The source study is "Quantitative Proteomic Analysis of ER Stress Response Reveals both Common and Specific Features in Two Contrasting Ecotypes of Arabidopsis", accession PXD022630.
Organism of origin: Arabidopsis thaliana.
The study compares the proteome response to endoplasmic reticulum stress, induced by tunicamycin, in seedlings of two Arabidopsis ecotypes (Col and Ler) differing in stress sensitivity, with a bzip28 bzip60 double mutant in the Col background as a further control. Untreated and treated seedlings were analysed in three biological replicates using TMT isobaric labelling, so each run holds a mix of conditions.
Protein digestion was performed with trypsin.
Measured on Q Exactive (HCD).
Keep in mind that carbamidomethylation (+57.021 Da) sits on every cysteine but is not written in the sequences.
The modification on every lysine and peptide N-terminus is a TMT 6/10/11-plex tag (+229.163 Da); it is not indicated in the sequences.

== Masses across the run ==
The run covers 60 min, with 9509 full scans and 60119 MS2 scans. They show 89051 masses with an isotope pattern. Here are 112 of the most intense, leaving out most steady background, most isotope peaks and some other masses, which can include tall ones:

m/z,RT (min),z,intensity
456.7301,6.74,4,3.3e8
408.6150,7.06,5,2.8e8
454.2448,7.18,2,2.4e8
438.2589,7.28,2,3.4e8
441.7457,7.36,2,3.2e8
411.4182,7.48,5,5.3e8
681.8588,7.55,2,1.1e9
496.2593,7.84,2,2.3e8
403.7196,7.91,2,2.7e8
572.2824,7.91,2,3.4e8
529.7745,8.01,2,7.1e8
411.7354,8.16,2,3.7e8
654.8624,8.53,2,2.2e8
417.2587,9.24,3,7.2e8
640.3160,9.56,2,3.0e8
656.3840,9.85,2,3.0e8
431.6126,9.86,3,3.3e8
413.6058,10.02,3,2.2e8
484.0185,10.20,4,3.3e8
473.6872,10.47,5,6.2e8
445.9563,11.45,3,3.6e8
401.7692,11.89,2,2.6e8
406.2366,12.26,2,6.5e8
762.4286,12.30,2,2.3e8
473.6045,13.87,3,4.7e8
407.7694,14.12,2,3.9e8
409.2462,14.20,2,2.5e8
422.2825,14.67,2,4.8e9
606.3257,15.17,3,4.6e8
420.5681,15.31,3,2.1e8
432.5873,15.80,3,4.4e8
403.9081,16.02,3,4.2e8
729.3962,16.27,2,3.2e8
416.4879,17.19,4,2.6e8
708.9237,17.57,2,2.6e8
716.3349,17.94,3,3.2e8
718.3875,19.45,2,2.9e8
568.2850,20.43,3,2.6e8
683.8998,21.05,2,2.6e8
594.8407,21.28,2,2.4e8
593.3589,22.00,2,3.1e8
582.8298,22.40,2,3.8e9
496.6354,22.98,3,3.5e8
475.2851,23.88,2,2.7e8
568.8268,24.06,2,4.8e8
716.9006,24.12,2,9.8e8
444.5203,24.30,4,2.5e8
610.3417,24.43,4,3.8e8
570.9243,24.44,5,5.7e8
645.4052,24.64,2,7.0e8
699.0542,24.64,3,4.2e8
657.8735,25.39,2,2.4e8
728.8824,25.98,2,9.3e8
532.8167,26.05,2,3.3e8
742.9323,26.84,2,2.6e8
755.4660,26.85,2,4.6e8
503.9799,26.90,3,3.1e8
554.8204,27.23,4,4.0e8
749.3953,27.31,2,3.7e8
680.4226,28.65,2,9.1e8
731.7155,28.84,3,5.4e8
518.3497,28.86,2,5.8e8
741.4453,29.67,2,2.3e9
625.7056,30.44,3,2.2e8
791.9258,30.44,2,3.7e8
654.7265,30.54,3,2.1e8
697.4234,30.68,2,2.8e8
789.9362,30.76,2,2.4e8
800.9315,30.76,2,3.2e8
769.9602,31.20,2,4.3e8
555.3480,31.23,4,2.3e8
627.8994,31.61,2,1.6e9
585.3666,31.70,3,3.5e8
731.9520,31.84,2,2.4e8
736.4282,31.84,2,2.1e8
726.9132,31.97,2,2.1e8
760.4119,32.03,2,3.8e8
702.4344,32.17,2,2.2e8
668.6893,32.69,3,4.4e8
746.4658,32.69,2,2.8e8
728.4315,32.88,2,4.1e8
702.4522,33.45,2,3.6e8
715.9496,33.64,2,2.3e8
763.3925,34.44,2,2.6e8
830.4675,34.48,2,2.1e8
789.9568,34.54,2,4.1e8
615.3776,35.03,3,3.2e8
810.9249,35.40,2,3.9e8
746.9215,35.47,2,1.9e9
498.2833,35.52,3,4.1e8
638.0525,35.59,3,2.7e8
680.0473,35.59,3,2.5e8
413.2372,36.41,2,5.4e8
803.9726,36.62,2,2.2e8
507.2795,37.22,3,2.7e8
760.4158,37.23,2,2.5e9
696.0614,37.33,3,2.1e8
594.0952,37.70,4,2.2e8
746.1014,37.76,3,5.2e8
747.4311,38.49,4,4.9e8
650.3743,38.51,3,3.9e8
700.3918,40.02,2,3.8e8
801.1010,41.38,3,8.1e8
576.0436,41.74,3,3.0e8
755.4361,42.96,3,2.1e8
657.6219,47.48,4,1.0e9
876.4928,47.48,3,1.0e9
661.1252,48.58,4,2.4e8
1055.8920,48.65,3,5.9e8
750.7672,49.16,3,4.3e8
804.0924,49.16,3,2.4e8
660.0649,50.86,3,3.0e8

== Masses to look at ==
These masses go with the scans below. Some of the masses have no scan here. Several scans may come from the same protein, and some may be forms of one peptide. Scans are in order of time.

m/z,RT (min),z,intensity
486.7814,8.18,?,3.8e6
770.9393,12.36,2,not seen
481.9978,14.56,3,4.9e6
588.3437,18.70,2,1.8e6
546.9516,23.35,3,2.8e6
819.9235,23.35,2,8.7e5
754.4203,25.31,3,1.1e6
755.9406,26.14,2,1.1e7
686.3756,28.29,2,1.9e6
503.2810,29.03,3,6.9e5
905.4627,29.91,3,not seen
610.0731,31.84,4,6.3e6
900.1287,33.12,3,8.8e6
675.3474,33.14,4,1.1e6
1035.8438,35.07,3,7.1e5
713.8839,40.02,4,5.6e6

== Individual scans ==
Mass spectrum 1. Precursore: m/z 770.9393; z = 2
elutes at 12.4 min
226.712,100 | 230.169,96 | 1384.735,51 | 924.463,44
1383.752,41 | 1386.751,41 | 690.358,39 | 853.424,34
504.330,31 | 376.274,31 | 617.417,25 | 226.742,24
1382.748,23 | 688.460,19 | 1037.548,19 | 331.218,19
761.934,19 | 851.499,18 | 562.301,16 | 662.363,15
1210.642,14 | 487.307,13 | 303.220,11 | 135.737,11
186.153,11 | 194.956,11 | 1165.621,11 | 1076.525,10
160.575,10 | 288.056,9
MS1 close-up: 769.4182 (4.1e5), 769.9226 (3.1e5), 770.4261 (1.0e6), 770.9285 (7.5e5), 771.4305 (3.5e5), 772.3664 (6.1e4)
What it could be:
#1 TGSSQYAIQK [0.99]
Protein: Histone H1.1 (At1g06760, P26568) (or a close relative)
Peaks accounted for: y1 376.274, y2 504.330, y3 617.417, y4 688.460, y5 851.499, y9 1210.642, b1 331.218, b4 562.301, b5 690.358, b6 853.424, b7 924.463, b8 1037.548, b9 1165.621, y2-NH3 487.307, a1 303.220, a5 662.363, prec-H2O 2+ 761.934, intact tag 230.169

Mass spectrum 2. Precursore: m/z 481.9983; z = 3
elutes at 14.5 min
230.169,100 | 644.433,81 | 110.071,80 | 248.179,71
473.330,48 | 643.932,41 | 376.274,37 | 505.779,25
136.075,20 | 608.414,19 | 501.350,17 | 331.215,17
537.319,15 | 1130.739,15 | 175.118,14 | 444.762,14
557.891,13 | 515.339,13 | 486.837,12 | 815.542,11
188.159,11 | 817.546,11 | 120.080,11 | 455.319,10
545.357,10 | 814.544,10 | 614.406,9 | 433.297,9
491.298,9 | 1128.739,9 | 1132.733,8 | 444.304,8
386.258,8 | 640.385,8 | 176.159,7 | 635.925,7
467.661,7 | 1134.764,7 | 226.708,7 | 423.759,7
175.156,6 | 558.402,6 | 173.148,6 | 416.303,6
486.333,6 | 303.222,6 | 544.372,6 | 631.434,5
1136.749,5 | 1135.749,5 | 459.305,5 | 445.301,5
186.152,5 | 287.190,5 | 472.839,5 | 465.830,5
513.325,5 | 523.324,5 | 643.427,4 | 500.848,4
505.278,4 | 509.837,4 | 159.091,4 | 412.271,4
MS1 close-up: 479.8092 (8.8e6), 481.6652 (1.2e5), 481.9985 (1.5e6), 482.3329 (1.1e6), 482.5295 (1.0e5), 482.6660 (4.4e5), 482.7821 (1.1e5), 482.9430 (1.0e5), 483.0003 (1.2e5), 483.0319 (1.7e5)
What it could be:
#1 TIAVKPK [0.95]
Protein: Histone H1.1 (At1g06760, P26568)
Peaks accounted for: y1 376.274, y2 473.330, y5 2+ 500.848, b1 331.215, b2 444.304, b3 515.339, b4 614.406, b5 2+ 486.333, y2-H2O 455.319, a1 303.222, a2 416.303, intact tag 230.169, b2 13C 445.301

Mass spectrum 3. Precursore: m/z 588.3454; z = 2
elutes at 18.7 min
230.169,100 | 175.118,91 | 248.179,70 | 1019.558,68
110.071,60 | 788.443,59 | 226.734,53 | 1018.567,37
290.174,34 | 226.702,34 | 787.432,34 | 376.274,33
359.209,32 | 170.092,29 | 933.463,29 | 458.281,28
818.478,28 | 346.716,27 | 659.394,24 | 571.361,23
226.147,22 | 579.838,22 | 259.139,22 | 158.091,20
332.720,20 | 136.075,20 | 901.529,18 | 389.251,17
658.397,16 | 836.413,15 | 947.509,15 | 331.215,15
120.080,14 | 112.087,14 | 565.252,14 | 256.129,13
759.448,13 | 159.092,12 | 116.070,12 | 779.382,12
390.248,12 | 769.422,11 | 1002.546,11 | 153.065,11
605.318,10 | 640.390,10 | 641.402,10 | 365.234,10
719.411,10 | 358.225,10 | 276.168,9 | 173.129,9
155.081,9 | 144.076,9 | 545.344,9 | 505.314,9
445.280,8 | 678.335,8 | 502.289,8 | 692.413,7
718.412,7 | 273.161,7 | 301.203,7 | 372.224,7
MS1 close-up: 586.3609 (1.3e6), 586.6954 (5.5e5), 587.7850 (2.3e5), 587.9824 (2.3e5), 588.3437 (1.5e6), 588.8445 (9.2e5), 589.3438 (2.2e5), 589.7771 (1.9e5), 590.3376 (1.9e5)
What it could be:
#1 EVISEITR [0.99]
Protein: CYP706A6 (AXX17_At4g13850, A0A178V0L4)
Peaks accounted for: y1 175.118, y2 276.168, y3 389.251, y5 605.318, y6 718.412, b1 359.209, b2 458.281, b3 571.361, b4 658.397, b5 787.432, y1-NH3 158.091, y2-NH3 259.139, y3-NH3 372.224, b4-H2O 640.390, b5-H2O 769.422, a1 331.215, a5 759.448, prec-NH3 2+ 579.838, imm R-NH3 112.087, intact tag 230.169

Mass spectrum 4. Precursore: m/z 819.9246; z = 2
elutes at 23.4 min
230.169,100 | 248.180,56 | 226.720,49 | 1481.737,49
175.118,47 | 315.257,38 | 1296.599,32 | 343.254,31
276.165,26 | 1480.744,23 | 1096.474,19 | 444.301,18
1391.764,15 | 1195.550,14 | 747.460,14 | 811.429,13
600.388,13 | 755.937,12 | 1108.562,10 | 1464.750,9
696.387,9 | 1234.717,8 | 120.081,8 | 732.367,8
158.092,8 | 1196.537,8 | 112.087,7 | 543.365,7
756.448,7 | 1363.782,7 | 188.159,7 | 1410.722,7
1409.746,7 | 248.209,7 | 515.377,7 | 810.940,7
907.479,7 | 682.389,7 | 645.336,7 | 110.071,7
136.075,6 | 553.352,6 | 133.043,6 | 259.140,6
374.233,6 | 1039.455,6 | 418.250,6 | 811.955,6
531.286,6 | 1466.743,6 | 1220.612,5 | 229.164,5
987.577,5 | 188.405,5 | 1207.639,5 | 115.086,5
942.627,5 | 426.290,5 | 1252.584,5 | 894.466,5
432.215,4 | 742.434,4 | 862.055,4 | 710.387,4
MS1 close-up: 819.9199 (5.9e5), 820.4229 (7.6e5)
What it could be:
#1 ITVGFCSNVQER [0.99]
Protein: Gamma carbonic anhydrase-like 1, mitochondrial (GAMMACAL1, Q9FMV1) (or a close relative)
Peaks accounted for: y1 175.118, y3 432.215, y4 531.286, y5 645.336, y6 732.367, y8 1039.455, y9 1096.474, y10 1195.550, y11 1296.599, b1 343.254, b2 444.301, b3 543.365, b4 600.388, b5 747.460, b6 907.479, b8 1108.562, b9 1207.639, b11 1464.750, y1-NH3 158.092, b2-H2O 426.290, a1 315.257, a3 515.377, prec-H2O 2+ 810.940, prec-NH3 2+ 811.429, imm R-NH3 112.087, imm F 120.081, imm C(cam) 133.043, intact tag 230.169, y10 13C 1196.537

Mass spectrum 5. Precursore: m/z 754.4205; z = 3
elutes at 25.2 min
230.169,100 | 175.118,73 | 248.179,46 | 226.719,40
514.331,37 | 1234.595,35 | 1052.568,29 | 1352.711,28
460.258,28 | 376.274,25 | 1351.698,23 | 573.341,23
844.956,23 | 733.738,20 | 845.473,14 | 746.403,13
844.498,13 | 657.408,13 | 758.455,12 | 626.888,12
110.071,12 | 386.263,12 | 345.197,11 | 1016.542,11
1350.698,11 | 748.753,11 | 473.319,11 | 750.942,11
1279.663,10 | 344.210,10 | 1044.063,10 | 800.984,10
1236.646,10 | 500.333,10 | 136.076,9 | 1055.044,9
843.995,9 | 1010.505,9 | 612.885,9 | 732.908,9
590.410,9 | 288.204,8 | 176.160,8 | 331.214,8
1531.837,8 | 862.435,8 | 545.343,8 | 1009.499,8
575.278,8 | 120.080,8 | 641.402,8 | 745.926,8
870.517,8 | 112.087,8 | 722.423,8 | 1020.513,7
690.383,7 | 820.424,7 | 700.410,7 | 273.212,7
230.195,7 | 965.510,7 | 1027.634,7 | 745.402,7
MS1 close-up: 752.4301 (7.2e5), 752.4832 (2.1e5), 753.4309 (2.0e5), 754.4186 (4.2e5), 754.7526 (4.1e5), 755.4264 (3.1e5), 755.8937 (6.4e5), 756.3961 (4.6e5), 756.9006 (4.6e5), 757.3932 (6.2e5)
What it could be:
#1 TELPKPQFTVSPSTDR [0.99]
Protein: Gamma carbonic anhydrase-like 1, mitochondrial (GAMMACAL1, Q9FMV1)
Peaks accounted for: y1 175.118, y5 575.278, y8 862.435, y9 1009.499, y11 1234.595, y13 2+ 844.956, b1 331.214, b2 460.258, b3 573.341, b5 1027.634, b5 2+ 514.331, b7 2+ 626.888, b8 2+ 700.410, b9 2+ 750.942, b11 2+ 843.995, b15 2+ 1044.063, a3 545.343, prec-NH3 3+ 748.753, imm R-NH3 112.087, imm F 120.080, intact tag 230.169, b11 2+ 13C 844.498, y9 13C 1010.505

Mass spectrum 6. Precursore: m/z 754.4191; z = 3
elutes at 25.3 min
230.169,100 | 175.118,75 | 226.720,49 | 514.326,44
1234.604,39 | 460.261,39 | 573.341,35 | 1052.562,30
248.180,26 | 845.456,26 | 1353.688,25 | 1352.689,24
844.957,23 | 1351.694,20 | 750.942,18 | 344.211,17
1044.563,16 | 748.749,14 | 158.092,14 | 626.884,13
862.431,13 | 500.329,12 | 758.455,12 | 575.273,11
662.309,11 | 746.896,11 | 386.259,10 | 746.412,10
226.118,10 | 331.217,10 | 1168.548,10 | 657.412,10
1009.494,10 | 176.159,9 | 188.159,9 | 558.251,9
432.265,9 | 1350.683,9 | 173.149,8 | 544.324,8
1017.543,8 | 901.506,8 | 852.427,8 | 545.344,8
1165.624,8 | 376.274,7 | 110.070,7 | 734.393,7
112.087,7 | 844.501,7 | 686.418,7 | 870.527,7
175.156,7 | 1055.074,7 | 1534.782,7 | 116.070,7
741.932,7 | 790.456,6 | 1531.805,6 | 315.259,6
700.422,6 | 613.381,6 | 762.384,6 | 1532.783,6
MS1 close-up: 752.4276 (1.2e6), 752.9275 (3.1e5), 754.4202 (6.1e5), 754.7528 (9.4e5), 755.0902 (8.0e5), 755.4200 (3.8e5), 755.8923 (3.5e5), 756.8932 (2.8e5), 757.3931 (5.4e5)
Same precursor as scan 5 and at about the same time. Shared peaks include that scan's b8 2+, b9 2+, y1, y5, y8, y9, y11 and y13 2+.
What it could be:
#1 TELPKPQFTVSPSTDR [0.99]
Protein: Gamma carbonic anhydrase-like 1, mitochondrial (GAMMACAL1, Q9FMV1)
Peaks accounted for: y1 175.118, y5 575.273, y6 662.309, y8 862.431, y9 1009.494, y11 1234.604, y13 2+ 844.957, y14 2+ 901.506, b1 331.217, b2 460.261, b3 573.341, b5 2+ 514.326, b7 2+ 626.884, b8 2+ 700.422, b9 2+ 750.942, y1-NH3 158.092, y5-NH3 558.251, b9-H2O 2+ 741.932, a2 432.265, a3 545.344, prec-NH3 3+ 748.749, int. PQ 226.118, imm R-NH3 112.087, intact tag 230.169, y13 2+ 13C 845.456

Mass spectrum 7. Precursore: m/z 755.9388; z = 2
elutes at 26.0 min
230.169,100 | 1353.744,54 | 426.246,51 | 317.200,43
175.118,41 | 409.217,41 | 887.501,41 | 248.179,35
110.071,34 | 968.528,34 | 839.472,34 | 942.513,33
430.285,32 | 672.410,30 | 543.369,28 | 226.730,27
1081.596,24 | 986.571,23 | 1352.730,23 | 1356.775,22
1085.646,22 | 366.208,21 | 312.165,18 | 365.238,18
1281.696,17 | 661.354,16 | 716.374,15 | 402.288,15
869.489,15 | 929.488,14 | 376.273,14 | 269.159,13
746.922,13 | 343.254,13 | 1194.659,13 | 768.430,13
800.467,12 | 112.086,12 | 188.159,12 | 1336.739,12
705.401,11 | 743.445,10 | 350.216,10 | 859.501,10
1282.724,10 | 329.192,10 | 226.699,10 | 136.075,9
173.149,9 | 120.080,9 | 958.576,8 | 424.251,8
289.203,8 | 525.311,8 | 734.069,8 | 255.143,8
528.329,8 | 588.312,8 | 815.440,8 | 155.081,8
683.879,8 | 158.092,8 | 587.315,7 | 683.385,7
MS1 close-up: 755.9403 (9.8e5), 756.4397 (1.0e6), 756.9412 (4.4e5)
What it could be:
#1 SILEAGSVVPPGR [0.99]
Protein: Gamma carbonic anhydrase-like 1, mitochondrial (GAMMACAL1, Q9FMV1)
Peaks accounted for: y1 175.118, y3 329.192, y4 426.246, y5 525.311, y8 768.430, y9 839.472, y10 968.528, y11 1081.596, b1 317.200, b2 430.285, b3 543.369, b4 672.410, b5 743.445, b6 800.467, b7 887.501, b8 986.571, b9 1085.646, y1-NH3 158.092, y3-NH3 312.165, y4-NH3 409.217, b7-H2O 869.489, a1 289.203, a2 402.288, a7 859.501, a8 958.576, prec-H2O 2+ 746.922, int. PG 155.081, imm R-NH3 112.086, intact tag 230.169

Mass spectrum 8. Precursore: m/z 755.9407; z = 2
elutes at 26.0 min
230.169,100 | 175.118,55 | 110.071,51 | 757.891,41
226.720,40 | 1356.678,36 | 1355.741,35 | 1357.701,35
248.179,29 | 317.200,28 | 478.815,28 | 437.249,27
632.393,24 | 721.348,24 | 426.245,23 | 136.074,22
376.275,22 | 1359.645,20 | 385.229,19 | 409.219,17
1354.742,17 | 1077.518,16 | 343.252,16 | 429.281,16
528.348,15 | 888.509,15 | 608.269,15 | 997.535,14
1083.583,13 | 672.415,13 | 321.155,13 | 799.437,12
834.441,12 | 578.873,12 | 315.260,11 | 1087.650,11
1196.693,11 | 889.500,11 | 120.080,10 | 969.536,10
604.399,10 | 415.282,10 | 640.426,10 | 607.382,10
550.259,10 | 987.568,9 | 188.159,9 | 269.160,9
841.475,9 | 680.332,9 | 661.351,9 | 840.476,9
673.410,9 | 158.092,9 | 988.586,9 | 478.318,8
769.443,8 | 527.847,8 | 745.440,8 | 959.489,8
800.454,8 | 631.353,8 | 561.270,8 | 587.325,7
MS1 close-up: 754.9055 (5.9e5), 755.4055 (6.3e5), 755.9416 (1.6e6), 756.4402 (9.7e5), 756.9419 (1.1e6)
The same precursor as scan 7 and at about the same time. Recurring here: scan 7's b1, b4, b6, y1 and y4.
What it could be:
#1 SILEAGSVVPPGR [0.90]
Protein: Gamma carbonic anhydrase-like 1, mitochondrial (GAMMACAL1, Q9FMV1)
Peaks accounted for: y1 175.118, y4 426.245, b1 317.200, b4 672.415, b6 800.454, y1-NH3 158.092, y4-NH3 409.219, intact tag 230.169, b4 13C 673.410

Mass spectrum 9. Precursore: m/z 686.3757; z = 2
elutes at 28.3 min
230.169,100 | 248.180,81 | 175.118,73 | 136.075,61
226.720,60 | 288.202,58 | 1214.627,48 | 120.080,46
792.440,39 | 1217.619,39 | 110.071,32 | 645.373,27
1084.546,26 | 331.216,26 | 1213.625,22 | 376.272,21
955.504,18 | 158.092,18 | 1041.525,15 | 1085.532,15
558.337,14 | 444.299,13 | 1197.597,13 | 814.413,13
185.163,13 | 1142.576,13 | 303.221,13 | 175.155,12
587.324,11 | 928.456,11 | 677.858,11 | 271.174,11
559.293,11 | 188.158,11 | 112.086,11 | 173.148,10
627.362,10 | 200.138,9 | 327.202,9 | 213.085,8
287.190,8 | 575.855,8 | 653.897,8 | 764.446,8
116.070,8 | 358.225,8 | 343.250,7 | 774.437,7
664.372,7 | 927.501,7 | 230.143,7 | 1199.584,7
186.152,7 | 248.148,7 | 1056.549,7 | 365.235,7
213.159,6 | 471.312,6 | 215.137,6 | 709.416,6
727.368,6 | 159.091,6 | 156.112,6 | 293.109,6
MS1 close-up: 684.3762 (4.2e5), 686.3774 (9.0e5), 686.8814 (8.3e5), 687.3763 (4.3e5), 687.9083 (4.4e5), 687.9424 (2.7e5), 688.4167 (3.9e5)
What it could be:
#1 TLNSFYELR [0.99]
Protein: CYP706A6 (AXX17_At4g13850, A0A178V0L4)
Peaks accounted for: y1 175.118, y2 288.202, y5 727.368, y6 814.413, y7 928.456, y8 1041.525, b1 331.216, b2 444.299, b3 558.337, b4 645.373, b5 792.440, b6 955.504, b7 1084.546, y1-NH3 158.092, y2-NH3 271.174, b4-H2O 627.362, b5-H2O 774.437, a1 303.221, a5 764.446, a6 927.501, a7 1056.549, prec-NH3 2+ 677.858, int. YE 293.109, imm R-NH3 112.086, imm F 120.080, imm Y 136.075, intact tag 230.169, b7 13C 1085.532

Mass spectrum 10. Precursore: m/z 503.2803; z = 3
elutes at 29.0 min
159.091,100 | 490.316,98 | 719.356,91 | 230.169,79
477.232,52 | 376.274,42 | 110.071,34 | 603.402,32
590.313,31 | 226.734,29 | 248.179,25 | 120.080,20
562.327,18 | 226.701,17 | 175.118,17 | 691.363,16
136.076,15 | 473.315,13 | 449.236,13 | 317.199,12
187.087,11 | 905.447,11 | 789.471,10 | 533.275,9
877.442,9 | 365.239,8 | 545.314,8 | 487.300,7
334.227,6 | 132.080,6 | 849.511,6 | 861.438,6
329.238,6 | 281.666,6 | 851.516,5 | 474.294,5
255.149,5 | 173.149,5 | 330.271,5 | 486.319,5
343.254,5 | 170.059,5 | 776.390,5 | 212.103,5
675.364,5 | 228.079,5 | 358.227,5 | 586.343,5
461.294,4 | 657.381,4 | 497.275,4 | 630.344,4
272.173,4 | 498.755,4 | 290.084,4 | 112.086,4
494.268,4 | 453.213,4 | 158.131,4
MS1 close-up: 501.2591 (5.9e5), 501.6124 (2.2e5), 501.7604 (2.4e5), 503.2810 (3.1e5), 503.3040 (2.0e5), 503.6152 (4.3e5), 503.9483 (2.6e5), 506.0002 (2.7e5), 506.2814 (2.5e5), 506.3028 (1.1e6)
What it could be:
#1 SCLEWLNK [0.50]
#2 SCIEWLNK [0.50]
These differ only by I and L, which have the same mass.
Protein: UDP-glycosyltransferase 76E1 (UGT76E1, Q9LTH3) (or a close relative)
Fragments explained for the leading candidate: y1 376.274, y2 490.316, y3 603.402, y4 789.471, b1 317.199, b2 477.232, b3 590.313, b4 719.356, b5 905.447, a2 449.236, a3 562.327, a4 691.363, a5 877.442, prec-H2O 3+ 497.275, imm W 159.091, intact tag 230.169

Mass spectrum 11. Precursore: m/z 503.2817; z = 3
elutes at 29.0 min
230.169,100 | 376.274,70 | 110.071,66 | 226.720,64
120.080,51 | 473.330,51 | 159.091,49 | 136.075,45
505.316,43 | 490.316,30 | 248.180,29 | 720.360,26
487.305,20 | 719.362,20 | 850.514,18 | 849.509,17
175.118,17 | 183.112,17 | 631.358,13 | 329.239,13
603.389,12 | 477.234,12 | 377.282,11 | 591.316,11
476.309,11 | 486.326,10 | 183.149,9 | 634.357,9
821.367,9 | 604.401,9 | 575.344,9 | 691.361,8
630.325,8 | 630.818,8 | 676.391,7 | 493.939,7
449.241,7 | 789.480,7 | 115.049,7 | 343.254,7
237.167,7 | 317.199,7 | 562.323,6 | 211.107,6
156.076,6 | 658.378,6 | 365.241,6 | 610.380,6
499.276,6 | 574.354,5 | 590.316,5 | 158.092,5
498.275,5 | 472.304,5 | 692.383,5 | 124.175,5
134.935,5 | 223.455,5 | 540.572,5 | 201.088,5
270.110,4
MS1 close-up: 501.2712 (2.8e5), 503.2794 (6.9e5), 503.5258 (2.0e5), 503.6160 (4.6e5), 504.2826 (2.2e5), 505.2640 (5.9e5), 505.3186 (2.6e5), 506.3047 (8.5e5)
What it could be:
#1 SCLEWLNK [0.50]
#2 SCIEWLNK [0.50]
These differ only by I and L, which have the same mass.
Protein: UDP-glycosyltransferase 76E1 (UGT76E1, Q9LTH3) (or a close relative)
Fragments explained for the leading candidate: y1 376.274, y2 490.316, y3 603.389, y4 789.480, b1 317.199, b2 477.234, b3 590.316, b4 719.362, y2-H2O 472.304, a2 449.241, a3 562.323, a4 691.361, imm W 159.091, intact tag 230.169, y1 13C 377.282, y3 13C 604.401

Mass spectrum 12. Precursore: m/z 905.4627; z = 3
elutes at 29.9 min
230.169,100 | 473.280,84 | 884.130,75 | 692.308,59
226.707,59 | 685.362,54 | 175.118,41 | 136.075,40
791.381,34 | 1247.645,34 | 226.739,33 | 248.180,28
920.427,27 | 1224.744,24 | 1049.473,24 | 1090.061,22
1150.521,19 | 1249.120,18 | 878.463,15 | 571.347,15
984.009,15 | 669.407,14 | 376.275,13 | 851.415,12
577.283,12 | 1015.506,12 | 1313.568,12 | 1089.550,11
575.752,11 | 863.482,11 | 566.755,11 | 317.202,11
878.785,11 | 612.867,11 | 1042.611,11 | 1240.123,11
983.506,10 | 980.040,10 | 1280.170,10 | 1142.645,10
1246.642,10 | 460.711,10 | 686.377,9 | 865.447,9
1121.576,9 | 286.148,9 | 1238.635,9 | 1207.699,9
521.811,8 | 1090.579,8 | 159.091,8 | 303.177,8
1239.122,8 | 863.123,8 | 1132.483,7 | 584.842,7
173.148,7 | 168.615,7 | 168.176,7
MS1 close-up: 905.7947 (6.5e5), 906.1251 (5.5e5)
What it could be:
#1 SMEDVEETYIM(ox)VKPDGIQR [0.99]
Protein: Nucleoside diphosphate kinase II, chloroplastic (NDPK2, O64903)
Peaks accounted for: y1 175.118, y2 303.177, y4 473.280, y6 685.362, y7 1042.611, y7 2+ 521.811, y8 2+ 571.347, b1 317.202, b3 577.283, b4 692.308, b5 791.381, b6 920.427, b7 1049.473, b8 1150.521, b9 1313.568, b13 2+ 1015.506, b15 2+ 1121.576, y2-NH3 286.148, b8-H2O 1132.483, prec-CH4SO 3+ 884.130, int. VKPD 669.407, imm Y 136.075, intact tag 230.169, y6 13C 686.377

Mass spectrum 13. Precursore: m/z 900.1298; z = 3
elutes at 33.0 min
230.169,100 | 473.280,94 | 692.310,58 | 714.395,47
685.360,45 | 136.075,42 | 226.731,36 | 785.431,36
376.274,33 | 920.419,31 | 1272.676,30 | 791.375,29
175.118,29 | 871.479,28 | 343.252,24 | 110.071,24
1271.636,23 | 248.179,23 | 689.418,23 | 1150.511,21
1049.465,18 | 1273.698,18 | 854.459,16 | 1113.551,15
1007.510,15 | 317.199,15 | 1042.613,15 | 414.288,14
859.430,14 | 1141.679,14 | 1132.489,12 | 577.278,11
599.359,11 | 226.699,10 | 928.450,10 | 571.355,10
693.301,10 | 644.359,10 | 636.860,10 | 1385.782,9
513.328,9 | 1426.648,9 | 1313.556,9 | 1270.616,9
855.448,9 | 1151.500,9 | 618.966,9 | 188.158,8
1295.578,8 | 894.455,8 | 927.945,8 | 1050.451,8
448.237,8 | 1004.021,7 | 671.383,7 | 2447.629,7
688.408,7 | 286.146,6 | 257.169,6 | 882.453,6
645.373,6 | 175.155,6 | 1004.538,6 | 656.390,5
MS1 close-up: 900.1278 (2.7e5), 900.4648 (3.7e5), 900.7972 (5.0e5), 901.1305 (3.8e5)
Relative to scan 12, this peptide measures about 16.00 Da lighter. Recurring here: scan 12's b7, b8, b9, y1, y4, y6, y7 and y8 2+. Moved by the same mass, divided by the ion's charge: scan 12's b13 2+ to 1007.510.
What it could be:
#1 SMEDVEETYIMVKPDGIQR [0.99]
Protein: Nucleoside diphosphate kinase II, chloroplastic (NDPK2, O64903)
Peaks accounted for: y1 175.118, y4 473.280, y6 685.360, y7 1042.613, y8 1141.679, y8 2+ 571.355, y9 2+ 636.860, y10 1385.782, y15 2+ 1004.021, b1 317.199, b2 448.237, b3 577.278, b4 692.310, b5 791.375, b6 920.419, b7 1049.465, b8 1150.511, b9 1313.556, b10 1426.648, b13 2+ 1007.510, b15 2+ 1113.551, y2-NH3 286.146, b8-H2O 1132.489, b9-H2O 1295.578, prec-NH3 3+ 894.455, imm Y 136.075, intact tag 230.169, y15 2+ 13C 1004.538, b8 13C 1151.500

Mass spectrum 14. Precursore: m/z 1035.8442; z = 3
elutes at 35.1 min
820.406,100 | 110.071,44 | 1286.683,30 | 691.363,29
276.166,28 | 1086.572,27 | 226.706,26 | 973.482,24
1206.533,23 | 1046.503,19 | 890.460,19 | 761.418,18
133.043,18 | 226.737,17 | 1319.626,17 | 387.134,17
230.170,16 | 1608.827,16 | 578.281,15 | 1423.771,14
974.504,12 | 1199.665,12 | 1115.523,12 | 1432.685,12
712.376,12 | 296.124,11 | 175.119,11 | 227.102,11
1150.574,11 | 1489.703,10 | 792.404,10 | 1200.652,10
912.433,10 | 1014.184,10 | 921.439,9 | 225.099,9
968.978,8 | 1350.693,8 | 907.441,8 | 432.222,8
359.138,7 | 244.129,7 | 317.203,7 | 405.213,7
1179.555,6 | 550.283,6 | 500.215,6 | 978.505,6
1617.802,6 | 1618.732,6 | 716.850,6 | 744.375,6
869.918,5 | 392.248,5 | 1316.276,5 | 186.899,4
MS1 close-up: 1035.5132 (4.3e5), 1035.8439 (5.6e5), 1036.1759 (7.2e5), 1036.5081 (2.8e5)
What it could be:
#1 SCTIEPECIIGQHSILM(ox)EGSLVETR as its M+1 isotope [0.99]
Protein: Gamma carbonic anhydrase-like 1, mitochondrial (GAMMACAL1, Q9FMV1) (or a close relative)
Peaks accounted for: y1 175.119, y2 276.166, y3 405.213, y7 761.418, y8 890.460, y10 1150.574, y12 1350.693, y13 2+ 744.375, b1 317.203, b3 578.281, b4 691.363, b5 820.406, b7 1046.503, b8 1206.533, b9 1319.626, b10 1432.685, b11 1489.703, b12 1617.802, b14 2+ 921.439, y4-NH3 2+ 244.129, y9-CH4SO 973.482, y10-CH4SO 1086.572, y11-CH4SO 1199.665, y12-CH4SO 1286.683, y13-CH4SO 1423.771, y13-CH4SO 2+ 712.376, y15-CH4SO 1608.827, b14-H2O 2+ 912.433, b15-H2O 2+ 968.978, a3 550.283, a5 792.404, prec-CH4SO 3+ 1014.184, int. HS 225.099, int. EP 227.102, int. PEC 387.134, int. PECI 500.215, imm H 110.071, imm C(cam) 133.043, intact tag 230.170, y11-CH4SO 13C 1200.652

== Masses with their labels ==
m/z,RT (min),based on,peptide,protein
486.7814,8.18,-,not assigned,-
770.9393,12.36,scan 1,TGSSQYAIQK,At1g06760 (or a close relative)
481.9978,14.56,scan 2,TIAVKPK,At1g06760
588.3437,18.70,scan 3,EVISEITR,CYP706A6 (A0A178V0L4)
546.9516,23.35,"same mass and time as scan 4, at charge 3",ITVGFCSNVQER,GAMMACAL1 (or a close relative)
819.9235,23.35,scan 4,ITVGFCSNVQER,GAMMACAL1 (or a close relative)
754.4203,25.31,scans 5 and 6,TELPKPQFTVSPSTDR,GAMMACAL1
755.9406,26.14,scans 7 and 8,SILEAGSVVPPGR,GAMMACAL1
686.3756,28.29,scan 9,TLNSFYELR,CYP706A6 (A0A178V0L4)
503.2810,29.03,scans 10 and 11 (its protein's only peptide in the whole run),SCLEWLNK (I or L uncertain),UGT76E1 (or a close relative) (rests on one peptide)
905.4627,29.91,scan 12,SMEDVEETYIM(ox)VKPDGIQR,NDPK2
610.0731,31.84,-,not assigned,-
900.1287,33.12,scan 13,SMEDVEETYIMVKPDGIQR,NDPK2
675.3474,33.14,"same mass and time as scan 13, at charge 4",SMEDVEETYIMVKPDGIQR,NDPK2
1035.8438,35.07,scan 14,SCTIEPECIIGQHSILM(ox)EGSLVETR as its M+1 isotope,GAMMACAL1 (or a close relative)
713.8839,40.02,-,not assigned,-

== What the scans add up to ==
- Scans 1 and 2: 2 peptides of Histone H1.1 (At1g06760, P26568). These scans cover residues 80-89 and 173-179 of its 274 residues. 1 of the peptides could also come from a close relative.
- Scans 3 and 9: 2 peptides of CYP706A6 (AXX17_At4g13850, A0A178V0L4). These scans cover residues 150-158 and 216-223 of its 554 residues.
- Scans 4, 5, 6, 7, 8 and 14: 4 peptides of Gamma carbonic anhydrase-like 1, mitochondrial (GAMMACAL1, Q9FMV1). These scans cover residues 32-47, 105-116 and 149-186 of its 252 residues. 2 of the peptides could also come from a close relative.